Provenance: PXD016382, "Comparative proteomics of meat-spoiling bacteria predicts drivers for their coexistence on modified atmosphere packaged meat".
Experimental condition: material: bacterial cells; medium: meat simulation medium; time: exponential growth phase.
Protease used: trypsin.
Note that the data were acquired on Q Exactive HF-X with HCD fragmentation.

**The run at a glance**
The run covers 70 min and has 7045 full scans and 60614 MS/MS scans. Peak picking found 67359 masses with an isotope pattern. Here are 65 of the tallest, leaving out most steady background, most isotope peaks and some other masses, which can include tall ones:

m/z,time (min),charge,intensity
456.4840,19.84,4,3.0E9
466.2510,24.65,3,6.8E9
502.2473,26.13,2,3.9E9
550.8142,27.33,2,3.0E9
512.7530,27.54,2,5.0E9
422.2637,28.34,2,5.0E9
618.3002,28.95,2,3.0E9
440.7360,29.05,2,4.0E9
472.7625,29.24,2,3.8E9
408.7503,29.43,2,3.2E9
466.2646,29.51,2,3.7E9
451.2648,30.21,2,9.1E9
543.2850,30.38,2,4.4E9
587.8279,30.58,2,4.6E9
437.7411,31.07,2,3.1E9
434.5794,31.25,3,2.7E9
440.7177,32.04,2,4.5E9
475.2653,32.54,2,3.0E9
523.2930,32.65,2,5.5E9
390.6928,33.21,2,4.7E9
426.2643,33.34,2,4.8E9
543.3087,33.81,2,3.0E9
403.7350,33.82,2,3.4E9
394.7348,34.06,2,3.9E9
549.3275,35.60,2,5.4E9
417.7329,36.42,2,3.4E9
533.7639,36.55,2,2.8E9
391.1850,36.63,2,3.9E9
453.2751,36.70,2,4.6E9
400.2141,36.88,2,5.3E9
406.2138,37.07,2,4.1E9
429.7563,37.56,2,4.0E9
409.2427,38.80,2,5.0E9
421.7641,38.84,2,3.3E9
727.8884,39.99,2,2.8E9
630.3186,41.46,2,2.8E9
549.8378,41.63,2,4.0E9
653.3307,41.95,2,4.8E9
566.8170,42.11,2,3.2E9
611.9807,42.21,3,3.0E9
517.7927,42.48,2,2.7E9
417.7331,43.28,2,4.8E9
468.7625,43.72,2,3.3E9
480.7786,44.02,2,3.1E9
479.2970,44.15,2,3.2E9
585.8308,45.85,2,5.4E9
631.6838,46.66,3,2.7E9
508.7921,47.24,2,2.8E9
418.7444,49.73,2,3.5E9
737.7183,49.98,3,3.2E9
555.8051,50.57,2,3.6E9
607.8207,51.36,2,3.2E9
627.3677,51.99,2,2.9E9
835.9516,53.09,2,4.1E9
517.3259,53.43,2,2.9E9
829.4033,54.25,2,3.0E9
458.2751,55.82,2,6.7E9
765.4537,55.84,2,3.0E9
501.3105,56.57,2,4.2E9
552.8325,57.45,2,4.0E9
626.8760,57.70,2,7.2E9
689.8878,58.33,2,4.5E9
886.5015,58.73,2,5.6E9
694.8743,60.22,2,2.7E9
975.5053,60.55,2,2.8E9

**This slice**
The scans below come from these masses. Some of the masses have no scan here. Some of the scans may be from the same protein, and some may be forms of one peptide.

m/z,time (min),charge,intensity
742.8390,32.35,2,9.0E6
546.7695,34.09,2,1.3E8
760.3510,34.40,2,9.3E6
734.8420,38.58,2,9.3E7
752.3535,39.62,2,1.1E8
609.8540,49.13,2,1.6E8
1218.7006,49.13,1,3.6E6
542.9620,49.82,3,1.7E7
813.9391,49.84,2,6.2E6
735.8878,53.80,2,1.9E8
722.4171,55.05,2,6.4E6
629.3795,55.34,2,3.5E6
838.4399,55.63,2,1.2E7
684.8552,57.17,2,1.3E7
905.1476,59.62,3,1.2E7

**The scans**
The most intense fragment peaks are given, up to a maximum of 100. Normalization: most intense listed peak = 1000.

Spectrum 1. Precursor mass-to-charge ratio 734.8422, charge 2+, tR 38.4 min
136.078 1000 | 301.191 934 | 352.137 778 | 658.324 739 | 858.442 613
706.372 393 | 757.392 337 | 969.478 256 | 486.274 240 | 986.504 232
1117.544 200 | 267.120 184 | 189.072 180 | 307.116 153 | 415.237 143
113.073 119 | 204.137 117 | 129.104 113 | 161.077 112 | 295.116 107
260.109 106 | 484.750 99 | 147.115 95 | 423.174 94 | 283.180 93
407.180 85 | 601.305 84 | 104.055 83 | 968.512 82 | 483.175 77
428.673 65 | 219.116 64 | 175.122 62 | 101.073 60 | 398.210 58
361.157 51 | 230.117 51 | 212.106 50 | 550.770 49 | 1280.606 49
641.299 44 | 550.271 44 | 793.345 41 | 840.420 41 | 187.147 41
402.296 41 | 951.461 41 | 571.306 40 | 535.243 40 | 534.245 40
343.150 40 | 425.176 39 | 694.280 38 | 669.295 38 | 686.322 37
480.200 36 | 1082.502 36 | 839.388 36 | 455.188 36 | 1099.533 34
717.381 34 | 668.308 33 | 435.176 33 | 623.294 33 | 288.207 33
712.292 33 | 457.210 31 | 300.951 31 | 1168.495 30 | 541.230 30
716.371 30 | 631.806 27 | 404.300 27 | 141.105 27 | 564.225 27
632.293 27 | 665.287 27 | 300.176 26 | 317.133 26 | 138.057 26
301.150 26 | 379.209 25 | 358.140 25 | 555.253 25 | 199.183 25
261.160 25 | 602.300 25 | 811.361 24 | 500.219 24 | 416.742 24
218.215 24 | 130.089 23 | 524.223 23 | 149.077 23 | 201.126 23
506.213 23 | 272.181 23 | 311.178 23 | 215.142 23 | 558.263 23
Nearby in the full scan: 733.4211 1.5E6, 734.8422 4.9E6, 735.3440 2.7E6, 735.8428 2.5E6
Top hit: GMYMQTVGDANPGK - secure, 99%
Protein: Malonyl CoA-acyl carrier protein transacylase (C122C_0884, A0A9Q3SWZ6)
Identified fragments: immonium Y at 136.08; y3 at 301.19; b3 at 352.14; y7 at 658.32; y9 at 858.44; y8 at 757.39; y10-NH3 at 969.48; y5 at 486.27; y10 at 986.50; y11 at 1117.54; internal-MY-CO at 267.12; b2 at 189.07; y4 at 415.24; y2 at 204.14; y1-H2O at 129.10; a2 at 161.08; internal-MY at 295.12; internal-MQ at 260.11; y10-H2O^2 at 484.75; y1 at 147.12; internal-YMQ at 423.17; y3-H2O at 283.18; y6 at 601.31; immonium M at 104.06; b4 at 483.18; immonium Q at 101.07; y4-NH3 at 398.21; internal-MQT at 361.16; internal-QT at 230.12; internal-NP at 212.11; y11-H2O^2 iso1 at 550.77; y12 at 1280.61; y7-NH3 at 641.30; y11-H2O^2 at 550.27; b7-H2O at 793.35; internal-MQT-H2O at 343.15; b6-H2O at 694.28; a4 at 455.19; y11-H2O at 1099.53; b6 at 712.29; b11 at 1168.50; y12-H2O^2 at 631.81; y12-NH3^2 at 632.29; internal-GDAN at 358.14; b7 at 811.36; y1-NH3 at 130.09; internal-YMQT at 524.22; internal-TV at 201.13

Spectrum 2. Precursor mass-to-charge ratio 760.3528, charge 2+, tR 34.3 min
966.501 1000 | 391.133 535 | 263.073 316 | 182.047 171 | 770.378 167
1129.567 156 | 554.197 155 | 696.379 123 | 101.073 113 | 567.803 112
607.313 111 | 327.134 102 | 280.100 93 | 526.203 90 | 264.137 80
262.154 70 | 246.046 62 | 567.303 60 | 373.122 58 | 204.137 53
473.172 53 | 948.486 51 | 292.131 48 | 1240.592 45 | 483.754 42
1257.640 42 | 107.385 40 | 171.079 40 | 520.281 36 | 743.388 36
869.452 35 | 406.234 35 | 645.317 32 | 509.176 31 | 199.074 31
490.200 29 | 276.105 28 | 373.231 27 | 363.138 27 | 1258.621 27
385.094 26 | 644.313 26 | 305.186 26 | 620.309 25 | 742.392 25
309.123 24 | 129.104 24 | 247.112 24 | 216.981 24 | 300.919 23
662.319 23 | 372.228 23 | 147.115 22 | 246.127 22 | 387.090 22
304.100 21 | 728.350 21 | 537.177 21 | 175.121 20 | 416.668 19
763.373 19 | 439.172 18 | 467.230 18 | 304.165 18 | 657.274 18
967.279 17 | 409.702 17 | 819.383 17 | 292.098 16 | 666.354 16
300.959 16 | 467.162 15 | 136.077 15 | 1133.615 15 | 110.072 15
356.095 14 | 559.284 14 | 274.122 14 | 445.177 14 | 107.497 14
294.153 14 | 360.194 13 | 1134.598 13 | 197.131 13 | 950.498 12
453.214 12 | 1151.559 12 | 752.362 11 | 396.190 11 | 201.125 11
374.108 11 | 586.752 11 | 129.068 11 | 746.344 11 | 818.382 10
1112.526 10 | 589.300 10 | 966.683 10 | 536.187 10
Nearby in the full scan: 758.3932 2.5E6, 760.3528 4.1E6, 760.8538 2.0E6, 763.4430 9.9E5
Top hit: DM[Oxidation]QYPVYSNTTGK - secure, 99%
Protein: Malonyl CoA-acyl carrier protein transacylase (C122C_0884, A0A9Q3SWZ6)
Identified fragments: y9 at 966.50; b3 at 391.13; b2 at 263.07; y7 at 770.38; y10 at 1129.57; b4 at 554.20; immonium Q at 101.07; y6 at 607.31; b3-CH4SO at 327.13; a4 at 526.20; internal-QY-CO at 264.14; b3-H2O at 373.12; y2 at 204.14; y9-H2O at 948.49; internal-QY at 292.13; y11-NH3 at 1240.59; y9^2 at 483.75; y5 at 520.28; y8 at 869.45; y4 at 406.23; b2-CH4SO at 199.07; b4-CH4SO at 490.20; internal-M[Oxidation]Q at 276.11; a3 at 363.14; y3 at 305.19; y11-H2O^2 at 620.31; y1-H2O at 129.10; internal-PVYSNT at 662.32; y1 at 147.12; parent-CH4SO^2 at 728.35; b4-NH3 at 537.18; internal-M[Oxidation]QY at 439.17; immonium Y at 136.08; internal-YPV at 360.19; internal-PV at 197.13; y7-H2O at 752.36; b3-NH3 at 374.11; y6-H2O at 589.30; b4-H2O at 536.19

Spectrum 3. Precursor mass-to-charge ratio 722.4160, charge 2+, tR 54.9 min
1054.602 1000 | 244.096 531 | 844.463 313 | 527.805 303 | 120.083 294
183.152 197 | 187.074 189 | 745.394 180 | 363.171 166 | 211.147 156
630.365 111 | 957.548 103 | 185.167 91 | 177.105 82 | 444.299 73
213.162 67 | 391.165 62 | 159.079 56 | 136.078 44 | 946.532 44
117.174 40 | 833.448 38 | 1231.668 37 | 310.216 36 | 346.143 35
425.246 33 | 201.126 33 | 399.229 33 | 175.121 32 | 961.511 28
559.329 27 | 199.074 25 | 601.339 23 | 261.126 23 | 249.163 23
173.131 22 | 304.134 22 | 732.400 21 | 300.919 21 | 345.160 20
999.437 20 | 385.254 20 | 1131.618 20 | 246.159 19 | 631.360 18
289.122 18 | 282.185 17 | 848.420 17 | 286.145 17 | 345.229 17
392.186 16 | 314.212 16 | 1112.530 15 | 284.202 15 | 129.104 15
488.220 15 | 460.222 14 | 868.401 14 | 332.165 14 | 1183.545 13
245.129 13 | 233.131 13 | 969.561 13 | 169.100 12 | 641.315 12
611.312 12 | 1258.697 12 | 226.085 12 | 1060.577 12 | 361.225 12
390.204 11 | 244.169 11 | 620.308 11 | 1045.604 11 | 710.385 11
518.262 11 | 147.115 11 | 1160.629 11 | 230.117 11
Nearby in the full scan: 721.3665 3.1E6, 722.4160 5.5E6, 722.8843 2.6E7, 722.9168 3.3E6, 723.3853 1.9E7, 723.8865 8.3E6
Top hit: LVADVLTTLQADGK - secure, 99%
Protein: Malonyl CoA-acyl carrier protein transacylase (C122C_0884, A0A9Q3SWZ6)
Identified fragments: a2 at 185.17; b2 at 213.16; y9 at 946.53; y8 at 833.45; y12 at 1231.67; b4 at 399.23; y7 at 732.40; internal-VAD at 286.15; internal-VLT at 314.21; b3 at 284.20; y1-H2O at 129.10; y4 at 390.20; y10 at 1045.60; y5 at 518.26; y1 at 147.12; y11 at 1160.63
Likely co-fragmented peptide: DAGFPIVDADVVAR/2 at m/z 722.88, with y1 at 175.12; b2 at 187.07; b3 at 244.10; y2 at 246.16; y3 at 345.23; b4 at 391.17; y4 at 444.30; b5 at 488.22; y5 at 559.33; y6 at 630.37; y7 at 745.39; y8 at 844.46; y9 at 957.55; y10 at 1054.60; y12 at 1258.70

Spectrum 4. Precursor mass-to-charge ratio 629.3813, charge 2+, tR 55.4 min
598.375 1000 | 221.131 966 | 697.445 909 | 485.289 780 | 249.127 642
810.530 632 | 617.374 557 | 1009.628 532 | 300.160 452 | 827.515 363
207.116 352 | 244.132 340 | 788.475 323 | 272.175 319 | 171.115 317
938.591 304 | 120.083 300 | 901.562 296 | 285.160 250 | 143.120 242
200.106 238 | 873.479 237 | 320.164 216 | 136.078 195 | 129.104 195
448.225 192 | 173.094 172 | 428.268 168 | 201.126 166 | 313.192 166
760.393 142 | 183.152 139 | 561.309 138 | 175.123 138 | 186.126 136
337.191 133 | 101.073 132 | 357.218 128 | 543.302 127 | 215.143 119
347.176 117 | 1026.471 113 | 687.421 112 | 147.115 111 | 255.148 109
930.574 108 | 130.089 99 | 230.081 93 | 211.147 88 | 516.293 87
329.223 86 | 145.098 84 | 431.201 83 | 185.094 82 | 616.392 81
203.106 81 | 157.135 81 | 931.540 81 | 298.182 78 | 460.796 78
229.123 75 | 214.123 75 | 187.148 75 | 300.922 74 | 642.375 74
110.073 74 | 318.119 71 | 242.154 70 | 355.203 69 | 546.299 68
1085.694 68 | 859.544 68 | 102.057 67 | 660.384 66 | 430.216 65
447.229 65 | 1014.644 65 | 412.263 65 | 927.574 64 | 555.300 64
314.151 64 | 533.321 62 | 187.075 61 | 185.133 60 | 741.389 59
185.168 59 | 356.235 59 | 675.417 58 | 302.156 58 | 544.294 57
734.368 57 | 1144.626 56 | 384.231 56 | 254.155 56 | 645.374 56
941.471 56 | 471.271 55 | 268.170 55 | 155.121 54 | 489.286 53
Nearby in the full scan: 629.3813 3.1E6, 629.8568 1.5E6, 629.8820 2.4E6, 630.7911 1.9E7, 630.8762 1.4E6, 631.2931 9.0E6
Top hit: TFAQLVIGGVPR - secure, 99%
Protein: Malonyl CoA-acyl carrier protein transacylase (C122C_0884, A0A9Q3SWZ6)
Identified fragments: y6 at 598.38; a2 at 221.13; y7 at 697.45; y5 at 485.29; b2 at 249.13; y8 at 810.53; y10 at 1009.63; y2 at 272.18; internal-IG at 171.12; y9 at 938.59; immonium F at 120.08; internal-IG-CO at 143.12; internal-AQ at 200.11; b3 at 320.16; b4 at 448.23; y4 at 428.27; internal-AQL at 313.19; b5 at 561.31; y1 at 175.12; immonium Q at 101.07; b5-H2O at 543.30; internal-FAQ at 347.18; y2-NH3 at 255.15; b4-NH3 at 431.20; internal-GGV at 214.12; b6-H2O at 642.38; internal-QL at 242.15; b6 at 660.38; b4-H2O at 430.22; internal-AQLV at 412.26; b3-H2O at 302.16; internal-GVP at 254.16

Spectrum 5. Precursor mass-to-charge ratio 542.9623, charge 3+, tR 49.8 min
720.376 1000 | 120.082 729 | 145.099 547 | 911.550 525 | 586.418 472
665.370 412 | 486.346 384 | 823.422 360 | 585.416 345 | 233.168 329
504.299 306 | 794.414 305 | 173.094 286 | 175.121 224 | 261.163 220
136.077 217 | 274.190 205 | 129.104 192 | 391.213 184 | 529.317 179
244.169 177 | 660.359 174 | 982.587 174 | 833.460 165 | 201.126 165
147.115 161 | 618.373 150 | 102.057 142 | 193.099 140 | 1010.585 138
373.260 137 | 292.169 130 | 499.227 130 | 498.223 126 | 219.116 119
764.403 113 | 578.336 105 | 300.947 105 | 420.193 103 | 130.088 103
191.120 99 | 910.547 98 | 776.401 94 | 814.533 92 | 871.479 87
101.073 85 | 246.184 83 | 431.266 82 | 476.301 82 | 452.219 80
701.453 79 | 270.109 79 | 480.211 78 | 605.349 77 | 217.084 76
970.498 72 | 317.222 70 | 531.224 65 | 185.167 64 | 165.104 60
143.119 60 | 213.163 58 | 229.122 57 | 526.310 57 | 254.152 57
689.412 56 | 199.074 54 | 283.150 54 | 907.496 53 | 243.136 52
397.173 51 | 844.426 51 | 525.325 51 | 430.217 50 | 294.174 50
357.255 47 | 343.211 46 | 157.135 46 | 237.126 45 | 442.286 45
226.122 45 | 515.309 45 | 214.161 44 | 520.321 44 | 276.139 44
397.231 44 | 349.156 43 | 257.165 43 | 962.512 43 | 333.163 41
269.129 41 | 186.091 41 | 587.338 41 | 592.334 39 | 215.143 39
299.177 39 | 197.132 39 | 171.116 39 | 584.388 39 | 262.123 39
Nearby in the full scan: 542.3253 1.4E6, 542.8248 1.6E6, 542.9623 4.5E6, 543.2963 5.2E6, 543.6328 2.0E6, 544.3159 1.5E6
Top hit: RYAITDLESFNAVK - secure, 99%
Protein: Malonyl CoA-acyl carrier protein transacylase (C122C_0884, A0A9Q3SWZ6)
Identified fragments: b6 at 720.38; immonium F at 120.08; y6 at 665.37; b4 at 504.30; y7 at 794.41; immonium Y at 136.08; y1-H2O at 129.10; b3 at 391.21; b7 at 833.46; y1 at 147.12; immonium E at 102.06; y5 at 578.34; internal-SFNA at 420.19; y1-NH3 at 130.09; y7-H2O at 776.40; y2 at 246.18; y4 at 431.27; a4 at 476.30; b5 at 605.35; y3 at 317.22; y8 at 907.50; b5-H2O^2 at 294.17; internal-SFN at 349.16; b8 at 962.51; b5-H2O at 587.34
Likely co-fragmented peptide: IFYMSVAPR/2 at m/z 542.29, with y1 at 175.12; b2 at 261.16; y3 at 343.21; y4 at 442.29; y5 at 529.32; y6 at 660.36; y7 at 823.42; y8 at 970.50

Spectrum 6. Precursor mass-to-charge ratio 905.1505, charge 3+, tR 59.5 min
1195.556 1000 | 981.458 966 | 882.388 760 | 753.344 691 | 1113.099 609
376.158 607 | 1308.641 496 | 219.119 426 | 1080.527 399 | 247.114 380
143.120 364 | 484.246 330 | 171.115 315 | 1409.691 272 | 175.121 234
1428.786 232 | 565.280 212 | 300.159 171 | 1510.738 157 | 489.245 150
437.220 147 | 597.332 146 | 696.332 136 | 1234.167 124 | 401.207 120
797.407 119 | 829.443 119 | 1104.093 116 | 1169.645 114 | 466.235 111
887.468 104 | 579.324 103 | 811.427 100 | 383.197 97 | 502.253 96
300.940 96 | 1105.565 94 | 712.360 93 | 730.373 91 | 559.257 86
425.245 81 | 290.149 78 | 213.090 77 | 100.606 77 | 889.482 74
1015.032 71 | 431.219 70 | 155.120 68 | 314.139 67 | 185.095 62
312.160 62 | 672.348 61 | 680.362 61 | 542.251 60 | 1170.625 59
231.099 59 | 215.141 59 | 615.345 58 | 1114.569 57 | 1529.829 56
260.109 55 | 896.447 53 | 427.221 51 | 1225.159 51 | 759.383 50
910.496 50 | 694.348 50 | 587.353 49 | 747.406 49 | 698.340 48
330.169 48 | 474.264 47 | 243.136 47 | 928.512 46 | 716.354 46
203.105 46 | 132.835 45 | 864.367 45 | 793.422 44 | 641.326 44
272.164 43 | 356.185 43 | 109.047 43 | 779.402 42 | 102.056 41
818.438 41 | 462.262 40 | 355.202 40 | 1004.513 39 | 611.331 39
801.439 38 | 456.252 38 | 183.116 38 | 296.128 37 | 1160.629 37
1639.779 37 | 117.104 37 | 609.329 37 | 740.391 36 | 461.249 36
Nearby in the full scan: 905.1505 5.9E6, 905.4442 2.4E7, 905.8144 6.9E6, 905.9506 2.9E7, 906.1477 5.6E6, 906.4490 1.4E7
Top hit: M[Oxidation]VELPVSGAFHTPLLTDAATQLTER - secure, 99%
Protein: Malonyl CoA-acyl carrier protein transacylase (C122C_0884, A0A9Q3SWZ6)
Identified fragments: y21^2 at 1113.10; b3 at 376.16; a2 at 219.12; b2 at 247.11; y1 at 175.12; y13 at 1428.79; b4 at 489.25; y23^2 at 1234.17; y7-NH3^2 at 401.21; y21-H2O^2 at 1104.09; y22^2 at 1169.65; y10 at 1105.57; y6-NH3 at 730.37; b4-CH4SO at 425.25; y8 at 889.48; y19^2 at 1015.03; b3-CH4SO at 312.16; y14 at 1529.83; y23-H2O^2 at 1225.16; y6 at 747.41; internal-LTD at 330.17; immonium E at 102.06; y7 at 818.44; y9 at 1004.51; b2-CH4SO at 183.12; y22-H2O^2 at 1160.63; a4 at 461.25
Likely co-fragmented peptide: GIETTLDVVEGMQFDR/2 at m/z 905.45, with b2 at 171.12; y2 at 290.15; b3 at 300.16; y3 at 437.22; b5 at 502.25; y4 at 565.28; b6 at 615.35; y6 at 753.34; b8 at 829.44; y7 at 882.39; b9 at 928.51; y8 at 981.46; y9 at 1080.53; b11 at 1114.57; y10 at 1195.56; y11 at 1308.64; y12 at 1409.69; y13 at 1510.74; y14 at 1639.78

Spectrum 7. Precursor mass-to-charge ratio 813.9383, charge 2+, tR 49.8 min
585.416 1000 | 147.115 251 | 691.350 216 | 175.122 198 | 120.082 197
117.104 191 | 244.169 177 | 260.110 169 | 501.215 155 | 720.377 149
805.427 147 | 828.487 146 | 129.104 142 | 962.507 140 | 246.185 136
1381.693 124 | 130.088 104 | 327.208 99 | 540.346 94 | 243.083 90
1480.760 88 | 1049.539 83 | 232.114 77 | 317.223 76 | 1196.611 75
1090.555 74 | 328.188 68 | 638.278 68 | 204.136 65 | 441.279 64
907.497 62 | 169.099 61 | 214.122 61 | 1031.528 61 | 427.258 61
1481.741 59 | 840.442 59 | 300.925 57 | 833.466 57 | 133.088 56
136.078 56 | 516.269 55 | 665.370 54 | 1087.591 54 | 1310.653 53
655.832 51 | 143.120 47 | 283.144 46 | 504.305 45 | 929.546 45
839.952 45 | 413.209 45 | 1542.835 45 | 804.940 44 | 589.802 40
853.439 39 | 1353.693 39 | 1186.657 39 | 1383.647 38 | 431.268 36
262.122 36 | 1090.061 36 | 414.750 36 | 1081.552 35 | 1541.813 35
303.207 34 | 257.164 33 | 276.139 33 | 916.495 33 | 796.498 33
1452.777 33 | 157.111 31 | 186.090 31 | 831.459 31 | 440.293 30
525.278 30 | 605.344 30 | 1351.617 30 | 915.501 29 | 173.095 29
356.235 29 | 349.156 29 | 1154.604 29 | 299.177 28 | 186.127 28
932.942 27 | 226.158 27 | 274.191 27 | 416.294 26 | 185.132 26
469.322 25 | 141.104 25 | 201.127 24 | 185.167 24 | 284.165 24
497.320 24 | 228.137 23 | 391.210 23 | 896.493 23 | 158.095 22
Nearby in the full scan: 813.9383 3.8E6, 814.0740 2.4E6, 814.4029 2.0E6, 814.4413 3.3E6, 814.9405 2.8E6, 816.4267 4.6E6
The same neutral mass as scan 5, at another charge and at about the same time. The peaks in common include scan 5's b7, b8, y1, y2, y3, y4, y6 and y8.
Top hit: RYAITDLESFNAVK - secure, 99%
Protein: Malonyl CoA-acyl carrier protein transacylase (C122C_0884, A0A9Q3SWZ6)
Identified fragments: y1 at 147.12; b12^2 at 691.35; immonium F at 120.08; b6 at 720.38; parent-NH3^2 at 805.43; y1-H2O at 129.10; b8 at 962.51; y2 at 246.19; b12 at 1381.69; y1-NH3 at 130.09; b13 at 1480.76; b9 at 1049.54; y3 at 317.22; b10 at 1196.61; y8 at 907.50; b9-H2O at 1031.53; b7 at 833.47; immonium Y at 136.08; b9-H2O^2 at 516.27; y6 at 665.37; b11 at 1310.65; b11^2 at 655.83; b4 at 504.31; parent-H2O^2 at 804.94; b10-H2O^2 at 589.80; a12 at 1353.69; y4 at 431.27; b9^2 at 525.28; b5 at 605.34; internal-SFN at 349.16; b3 at 391.21

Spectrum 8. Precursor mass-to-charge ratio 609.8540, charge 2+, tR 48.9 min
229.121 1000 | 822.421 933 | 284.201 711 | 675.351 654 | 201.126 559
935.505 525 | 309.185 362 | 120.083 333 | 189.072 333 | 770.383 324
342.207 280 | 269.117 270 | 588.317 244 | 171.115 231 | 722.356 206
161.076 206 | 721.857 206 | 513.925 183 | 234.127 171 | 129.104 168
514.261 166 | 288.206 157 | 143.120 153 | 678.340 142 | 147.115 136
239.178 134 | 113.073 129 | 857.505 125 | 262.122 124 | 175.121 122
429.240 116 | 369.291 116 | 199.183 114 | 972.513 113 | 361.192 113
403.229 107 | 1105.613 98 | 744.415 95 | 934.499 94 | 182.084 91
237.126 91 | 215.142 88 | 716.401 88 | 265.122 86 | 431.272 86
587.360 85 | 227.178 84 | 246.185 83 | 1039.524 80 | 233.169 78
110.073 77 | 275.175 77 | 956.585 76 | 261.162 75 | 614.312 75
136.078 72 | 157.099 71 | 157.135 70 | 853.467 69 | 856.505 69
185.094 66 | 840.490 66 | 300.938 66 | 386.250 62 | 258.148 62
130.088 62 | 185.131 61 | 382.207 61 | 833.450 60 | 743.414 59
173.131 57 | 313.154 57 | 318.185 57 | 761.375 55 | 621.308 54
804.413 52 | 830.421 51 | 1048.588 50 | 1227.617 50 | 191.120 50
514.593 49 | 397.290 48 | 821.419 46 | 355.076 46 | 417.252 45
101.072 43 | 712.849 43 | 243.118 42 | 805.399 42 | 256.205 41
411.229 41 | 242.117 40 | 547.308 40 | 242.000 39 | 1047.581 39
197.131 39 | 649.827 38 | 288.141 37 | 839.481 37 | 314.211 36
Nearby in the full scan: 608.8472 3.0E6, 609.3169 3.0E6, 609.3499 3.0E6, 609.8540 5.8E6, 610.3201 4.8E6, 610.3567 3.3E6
Top hit: LGILFSGQGAQK - secure, 99%
Protein: Malonyl CoA-acyl carrier protein transacylase (C122C_0884, A0A9Q3SWZ6)
Identified fragments: y8 at 822.42; b3 at 284.20; y7 at 675.35; y9 at 935.51; immonium F at 120.08; y6 at 588.32; b2 at 171.12; y1-H2O at 129.10; a2 at 143.12; y1 at 147.12; a4 at 369.29; y11 at 1105.61; internal-GILF at 431.27; y2 at 275.18; y2-NH3 at 258.15; y1-NH3 at 130.09; y8-H2O at 804.41; y10 at 1048.59; b4 at 397.29; immonium Q at 101.07; y8-NH3 at 805.40; a3 at 256.21
Likely co-fragmented peptide: GMVPSGASTGEHEAVELR/3 at m/z 609.64, with y1 at 175.12; b2 at 189.07; b3 at 288.14; y2 at 288.21; y3 at 417.25; y5 at 587.36; y6 at 716.40; y7 at 853.47; y9 at 1039.52; y11 at 1227.62

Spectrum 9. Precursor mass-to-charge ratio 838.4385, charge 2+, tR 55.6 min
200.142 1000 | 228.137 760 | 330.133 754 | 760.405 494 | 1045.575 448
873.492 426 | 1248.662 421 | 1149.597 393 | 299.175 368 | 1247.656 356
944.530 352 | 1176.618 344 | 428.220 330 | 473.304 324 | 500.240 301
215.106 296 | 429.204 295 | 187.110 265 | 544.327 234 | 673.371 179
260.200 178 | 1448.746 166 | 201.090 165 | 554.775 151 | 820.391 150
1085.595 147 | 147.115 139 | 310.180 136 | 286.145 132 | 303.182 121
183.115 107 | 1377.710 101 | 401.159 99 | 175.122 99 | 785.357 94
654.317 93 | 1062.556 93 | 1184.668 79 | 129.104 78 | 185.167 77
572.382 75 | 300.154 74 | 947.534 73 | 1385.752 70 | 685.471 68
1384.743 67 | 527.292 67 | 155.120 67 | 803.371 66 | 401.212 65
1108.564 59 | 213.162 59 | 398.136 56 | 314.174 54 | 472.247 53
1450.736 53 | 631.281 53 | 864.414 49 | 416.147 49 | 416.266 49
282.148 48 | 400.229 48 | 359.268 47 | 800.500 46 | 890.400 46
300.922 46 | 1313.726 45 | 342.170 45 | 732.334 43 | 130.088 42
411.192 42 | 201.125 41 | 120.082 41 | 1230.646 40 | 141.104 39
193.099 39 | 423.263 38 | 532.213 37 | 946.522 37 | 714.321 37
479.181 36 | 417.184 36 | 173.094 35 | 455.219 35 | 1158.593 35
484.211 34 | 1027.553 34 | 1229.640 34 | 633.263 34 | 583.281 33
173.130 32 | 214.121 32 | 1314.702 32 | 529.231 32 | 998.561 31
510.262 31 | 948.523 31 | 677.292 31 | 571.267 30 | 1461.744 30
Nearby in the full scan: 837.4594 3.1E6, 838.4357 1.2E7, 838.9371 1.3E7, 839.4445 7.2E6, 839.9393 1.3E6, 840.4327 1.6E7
Top hit: DVDVAMTALSEAGIQR - probable, 90%
Protein: Malonyl CoA-acyl carrier protein transacylase (C122C_0884, A0A9Q3SWZ6)
Identified fragments: b3 at 330.13; y7 at 760.41; y10 at 1045.58; y8 at 873.49; y12 iso1 at 1248.66; internal-GIQ at 299.18; y12 at 1247.66; y9 at 944.53; y11 at 1176.62; b5 at 500.24; b2 at 215.11; b4 at 429.20; a2 at 187.11; y5 at 544.33; y6 at 673.37; internal-EA at 201.09; internal-DVA at 286.15; y2 at 303.18; internal-LS-H2O at 183.12; y1 at 175.12; b8-H2O at 785.36; b8 at 803.37; internal-VDV at 314.17; a5 at 472.25; b6 at 631.28; y3 at 416.27; b7 at 732.33; b4-H2O at 411.19; internal-LS at 201.13; y12-H2O iso1 at 1230.65; b7-H2O at 714.32; internal-DVAM at 417.18; internal-TA at 173.09; y12-H2O at 1229.64; internal-LS-CO at 173.13; y14 at 1461.74

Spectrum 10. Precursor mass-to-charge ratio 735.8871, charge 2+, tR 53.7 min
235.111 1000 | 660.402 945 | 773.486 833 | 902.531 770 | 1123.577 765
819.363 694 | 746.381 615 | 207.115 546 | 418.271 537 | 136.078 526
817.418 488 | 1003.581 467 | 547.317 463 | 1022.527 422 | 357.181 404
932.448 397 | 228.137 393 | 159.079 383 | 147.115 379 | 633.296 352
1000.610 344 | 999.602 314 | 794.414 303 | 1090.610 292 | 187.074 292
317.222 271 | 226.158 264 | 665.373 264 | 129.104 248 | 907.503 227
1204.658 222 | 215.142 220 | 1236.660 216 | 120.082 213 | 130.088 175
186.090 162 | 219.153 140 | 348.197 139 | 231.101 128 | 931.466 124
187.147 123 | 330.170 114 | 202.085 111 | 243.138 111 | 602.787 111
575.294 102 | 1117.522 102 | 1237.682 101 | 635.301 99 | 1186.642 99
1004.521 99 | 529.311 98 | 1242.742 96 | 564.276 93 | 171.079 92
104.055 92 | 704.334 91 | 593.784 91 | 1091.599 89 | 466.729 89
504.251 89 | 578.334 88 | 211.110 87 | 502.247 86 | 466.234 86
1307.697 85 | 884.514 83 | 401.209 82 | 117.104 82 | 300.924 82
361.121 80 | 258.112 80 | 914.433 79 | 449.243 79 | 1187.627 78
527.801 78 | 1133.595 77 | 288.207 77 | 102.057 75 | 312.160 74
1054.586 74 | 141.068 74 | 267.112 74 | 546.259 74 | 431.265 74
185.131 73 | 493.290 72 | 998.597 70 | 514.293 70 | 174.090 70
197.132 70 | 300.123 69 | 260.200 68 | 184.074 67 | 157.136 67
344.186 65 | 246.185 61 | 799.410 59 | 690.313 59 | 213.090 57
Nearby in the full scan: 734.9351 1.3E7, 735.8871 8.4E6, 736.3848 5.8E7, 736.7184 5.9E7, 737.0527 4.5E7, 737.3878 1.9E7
Relative to scan 7, the neutral mass is about 156.10 Da lighter. The peaks in common include scan 7's y1, y2, y3, y4, y6 and y8. Shifted by that mass: that scan's b3 to 235.11 (b2 here), b4 to 348.20 (b3 here), b5 to 449.24 (b4 here), b6 to 564.28 (b5 here).
Top hit: YAITDLESFNAVK - secure, 99%
Protein: Malonyl CoA-acyl carrier protein transacylase (C122C_0884, A0A9Q3SWZ6)
Identified fragments: b2 at 235.11; y10 at 1123.58; a2 at 207.12; immonium Y at 136.08; y9 at 1022.53; y1 at 147.12; y7 at 794.41; y3 at 317.22; y6 at 665.37; y1-H2O at 129.10; y8 at 907.50; y11 at 1236.66; immonium F at 120.08; y1-NH3 at 130.09; b3 at 348.20; internal-ITD at 330.17; y9-H2O at 1004.52; b5 at 564.28; y5 at 578.33; y12 at 1307.70; internal-AITD at 401.21; b4 at 449.24; immonium E at 102.06; internal-ITD-H2O at 312.16; b5-H2O at 546.26; y4 at 431.27; y2 at 246.19
Likely co-fragmented peptide: DAPKYDELANSTEILETGIK/3 at m/z 736.38, with b2 at 187.07; y2 at 260.20; y4 at 418.27; y5 at 547.32; b5 at 575.29; y6 at 660.40; b6 at 690.31; y7 at 773.49; b7 at 819.36; y8 at 902.53; b8 at 932.45; y9 at 1003.58; y10 at 1090.61; y11 at 1204.66

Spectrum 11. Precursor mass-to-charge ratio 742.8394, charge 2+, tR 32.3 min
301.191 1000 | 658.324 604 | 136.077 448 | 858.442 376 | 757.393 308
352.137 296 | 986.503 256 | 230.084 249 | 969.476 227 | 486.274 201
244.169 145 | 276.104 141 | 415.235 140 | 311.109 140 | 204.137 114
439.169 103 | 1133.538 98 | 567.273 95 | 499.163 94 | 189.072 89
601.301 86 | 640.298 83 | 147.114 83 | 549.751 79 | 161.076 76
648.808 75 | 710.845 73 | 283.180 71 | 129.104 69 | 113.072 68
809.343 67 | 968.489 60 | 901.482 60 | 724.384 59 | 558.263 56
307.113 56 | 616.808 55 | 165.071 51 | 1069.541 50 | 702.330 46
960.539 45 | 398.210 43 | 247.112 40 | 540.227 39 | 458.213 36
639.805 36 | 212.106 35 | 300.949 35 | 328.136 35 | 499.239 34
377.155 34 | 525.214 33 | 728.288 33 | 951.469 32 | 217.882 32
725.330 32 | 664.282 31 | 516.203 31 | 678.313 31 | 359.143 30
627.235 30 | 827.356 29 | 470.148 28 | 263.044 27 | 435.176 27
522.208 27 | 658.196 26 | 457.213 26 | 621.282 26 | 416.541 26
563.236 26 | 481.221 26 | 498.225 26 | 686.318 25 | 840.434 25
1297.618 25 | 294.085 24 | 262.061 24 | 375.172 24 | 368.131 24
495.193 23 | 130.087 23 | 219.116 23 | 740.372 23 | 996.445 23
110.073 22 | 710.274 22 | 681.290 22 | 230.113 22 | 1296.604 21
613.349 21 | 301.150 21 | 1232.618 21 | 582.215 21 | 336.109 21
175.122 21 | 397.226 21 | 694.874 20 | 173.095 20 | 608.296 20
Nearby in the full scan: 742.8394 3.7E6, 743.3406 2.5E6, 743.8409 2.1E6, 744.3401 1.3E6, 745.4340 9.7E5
Compared with scan 1, this peptide measures about 15.99 Da heavier. Recurring here: scan 1's y3, y4, y5, y6, y7, y8, y9 and y10. Shifted by that mass: that scan's b6 to 728.29, b7 to 827.36, y11 to 1133.54, y12 to 1296.60.
Top hit: GMYM[Oxidation]QTVGDANPGK - secure, 99%
Protein: Malonyl CoA-acyl carrier protein transacylase (C122C_0884, A0A9Q3SWZ6)
Identified fragments: y3 at 301.19; y7 at 658.32; immonium Y at 136.08; y9 at 858.44; y8 at 757.39; b3 at 352.14; y10 at 986.50; y10-NH3 at 969.48; y5 at 486.27; internal-M[Oxidation]Q at 276.10; y4 at 415.24; internal-YM[Oxidation] at 311.11; y2 at 204.14; internal-YM[Oxidation]Q at 439.17; y11 at 1133.54; y11^2 at 567.27; b2 at 189.07; y6 at 601.30; y12-NH3^2 at 640.30; y1 at 147.11; a2 at 161.08; y12^2 at 648.81; y3-H2O at 283.18; y1-H2O at 129.10; b7-H2O at 809.34; y10-H2O at 968.49; y11-H2O^2 at 558.26; y12-CH4SO^2 at 616.81; y11-CH4SO at 1069.54; y4-NH3 at 398.21; y12-H2O^2 at 639.81; internal-NP at 212.11; internal-M[Oxidation]QT at 377.16; b6 at 728.29; b6-CH4SO at 664.28; internal-M[Oxidation]QT-H2O at 359.14; b5 at 627.24; b7 at 827.36; b4-CH4SO at 435.18; b5-CH4SO at 563.24; y9-H2O at 840.43; y12 iso1 at 1297.62; y1-NH3 at 130.09; y8-NH3 at 740.37; b6-H2O at 710.27; y12 at 1296.60; y4-H2O at 397.23

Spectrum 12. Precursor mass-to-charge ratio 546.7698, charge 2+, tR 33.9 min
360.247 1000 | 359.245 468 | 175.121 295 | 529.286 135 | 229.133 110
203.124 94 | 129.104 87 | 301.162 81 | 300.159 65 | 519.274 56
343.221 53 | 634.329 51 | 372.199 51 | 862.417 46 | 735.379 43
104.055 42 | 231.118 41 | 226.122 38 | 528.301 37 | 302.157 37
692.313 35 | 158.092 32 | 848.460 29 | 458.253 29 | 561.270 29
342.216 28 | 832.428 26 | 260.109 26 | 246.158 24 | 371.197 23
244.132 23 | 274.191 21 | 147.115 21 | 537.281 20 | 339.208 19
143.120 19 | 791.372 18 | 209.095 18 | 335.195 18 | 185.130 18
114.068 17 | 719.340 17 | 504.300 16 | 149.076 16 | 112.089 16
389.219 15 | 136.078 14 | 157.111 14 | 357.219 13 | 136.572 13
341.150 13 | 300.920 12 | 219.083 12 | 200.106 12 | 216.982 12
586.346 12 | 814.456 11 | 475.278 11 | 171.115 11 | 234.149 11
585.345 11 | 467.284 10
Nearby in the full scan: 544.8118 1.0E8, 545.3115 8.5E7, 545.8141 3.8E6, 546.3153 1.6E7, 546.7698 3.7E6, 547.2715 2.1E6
Top hit: MVAVMGDNQK - probable, 90%
Protein: Malonyl CoA-acyl carrier protein transacylase (C122C_0884, A0A9Q3SWZ6)
Identified fragments: a2 at 203.12; y1-H2O at 129.10; y8 at 862.42; immonium M at 104.06; b2 at 231.12; b3 at 302.16; y6 at 692.31; y5 at 561.27; y1 at 147.12; y3 at 389.22

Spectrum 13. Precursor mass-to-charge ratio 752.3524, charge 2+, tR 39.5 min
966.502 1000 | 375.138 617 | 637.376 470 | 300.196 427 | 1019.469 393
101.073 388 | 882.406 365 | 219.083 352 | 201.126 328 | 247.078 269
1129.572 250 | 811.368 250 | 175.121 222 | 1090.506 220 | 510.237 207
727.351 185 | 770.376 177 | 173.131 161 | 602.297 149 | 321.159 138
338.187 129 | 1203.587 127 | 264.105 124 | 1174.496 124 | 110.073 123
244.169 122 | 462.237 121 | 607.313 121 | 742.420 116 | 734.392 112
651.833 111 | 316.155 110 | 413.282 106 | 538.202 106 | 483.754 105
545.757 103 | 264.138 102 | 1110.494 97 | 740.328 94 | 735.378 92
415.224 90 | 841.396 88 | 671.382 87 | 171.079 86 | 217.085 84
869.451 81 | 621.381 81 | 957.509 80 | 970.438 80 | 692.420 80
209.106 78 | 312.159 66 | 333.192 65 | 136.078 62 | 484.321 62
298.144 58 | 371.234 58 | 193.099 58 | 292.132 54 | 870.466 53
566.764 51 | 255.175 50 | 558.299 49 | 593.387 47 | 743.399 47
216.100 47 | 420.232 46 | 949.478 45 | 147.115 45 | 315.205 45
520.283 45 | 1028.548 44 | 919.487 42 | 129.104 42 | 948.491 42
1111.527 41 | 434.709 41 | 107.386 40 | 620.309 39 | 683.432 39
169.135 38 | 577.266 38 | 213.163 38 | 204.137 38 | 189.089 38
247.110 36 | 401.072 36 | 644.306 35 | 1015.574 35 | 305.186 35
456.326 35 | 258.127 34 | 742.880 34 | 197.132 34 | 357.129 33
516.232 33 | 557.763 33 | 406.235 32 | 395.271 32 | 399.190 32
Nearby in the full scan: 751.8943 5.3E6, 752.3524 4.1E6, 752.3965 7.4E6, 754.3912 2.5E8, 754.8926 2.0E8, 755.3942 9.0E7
Compared with scan 2, this peptide measures about 16.00 Da lighter. The peaks in common include scan 2's y4, y5, y6, y7, y8, y9, y9^2 and y10. Shifted by that mass: that scan's b2 to 247.08, b3 to 375.14, b4 to 538.20.
Top hit: DMQYPVYSNTTGK - secure, 99%
Protein: Malonyl CoA-acyl carrier protein transacylase (C122C_0884, A0A9Q3SWZ6)
Identified fragments: y9 at 966.50; b3 at 375.14; immonium Q at 101.07; a2 at 219.08; b2 at 247.08; y10 at 1129.57; y7 at 770.38; y6 at 607.31; b4 at 538.20; y9^2 at 483.75; y8 at 869.45; immonium Y at 136.08; y9-NH3 at 949.48; y1 at 147.12; y5 at 520.28; y1-H2O at 129.10; y9-H2O at 948.49; y11-H2O^2 at 620.31; y2 at 204.14; y3 at 305.19; b3-H2O at 357.13; y4 at 406.24
Likely co-fragmented peptide: DTIGM[Oxidation]ENPYEYR/2 at m/z 752.33, with y1 at 175.12; b2 at 217.09; y2 at 338.19; y5 at 727.35; y6 at 841.40; y7 at 970.44; y9 at 1174.50

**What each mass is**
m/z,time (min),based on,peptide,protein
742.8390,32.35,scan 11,GMYM[Oxidation]QTVGDANPGK,Malonyl CoA-acyl carrier protein transacylase (A0A9Q3SWZ6)
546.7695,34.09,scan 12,MVAVMGDNQK,Malonyl CoA-acyl carrier protein transacylase (A0A9Q3SWZ6)
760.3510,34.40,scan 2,DM[Oxidation]QYPVYSNTTGK,Malonyl CoA-acyl carrier protein transacylase (A0A9Q3SWZ6)
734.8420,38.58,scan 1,GMYMQTVGDANPGK,Malonyl CoA-acyl carrier protein transacylase (A0A9Q3SWZ6)
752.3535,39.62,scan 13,DMQYPVYSNTTGK,Malonyl CoA-acyl carrier protein transacylase (A0A9Q3SWZ6)
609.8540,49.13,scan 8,LGILFSGQGAQK,Malonyl CoA-acyl carrier protein transacylase (A0A9Q3SWZ6)
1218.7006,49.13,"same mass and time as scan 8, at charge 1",LGILFSGQGAQK,Malonyl CoA-acyl carrier protein transacylase (A0A9Q3SWZ6)
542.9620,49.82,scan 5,RYAITDLESFNAVK,Malonyl CoA-acyl carrier protein transacylase (A0A9Q3SWZ6)
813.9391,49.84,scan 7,RYAITDLESFNAVK,Malonyl CoA-acyl carrier protein transacylase (A0A9Q3SWZ6)
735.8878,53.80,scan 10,YAITDLESFNAVK,Malonyl CoA-acyl carrier protein transacylase (A0A9Q3SWZ6)
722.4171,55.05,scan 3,LVADVLTTLQADGK,Malonyl CoA-acyl carrier protein transacylase (A0A9Q3SWZ6)
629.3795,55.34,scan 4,TFAQLVIGGVPR,Malonyl CoA-acyl carrier protein transacylase (A0A9Q3SWZ6)
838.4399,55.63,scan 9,DVDVAMTALSEAGIQR,Malonyl CoA-acyl carrier protein transacylase (A0A9Q3SWZ6)
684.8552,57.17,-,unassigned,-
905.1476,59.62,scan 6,M[Oxidation]VELPVSGAFHTPLLTDAATQLTER,Malonyl CoA-acyl carrier protein transacylase (A0A9Q3SWZ6)

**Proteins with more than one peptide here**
- Scans 1, 2, 3, 4, 5, 6, 7, 8, 9, 10, 11, 12 and 13: 10 peptides of Malonyl CoA-acyl carrier protein transacylase (C122C_0884, A0A9Q3SWZ6). These scans cover residues 3-14, 114-151, 160-212, 220-232 and 291-304 of its 314 residues.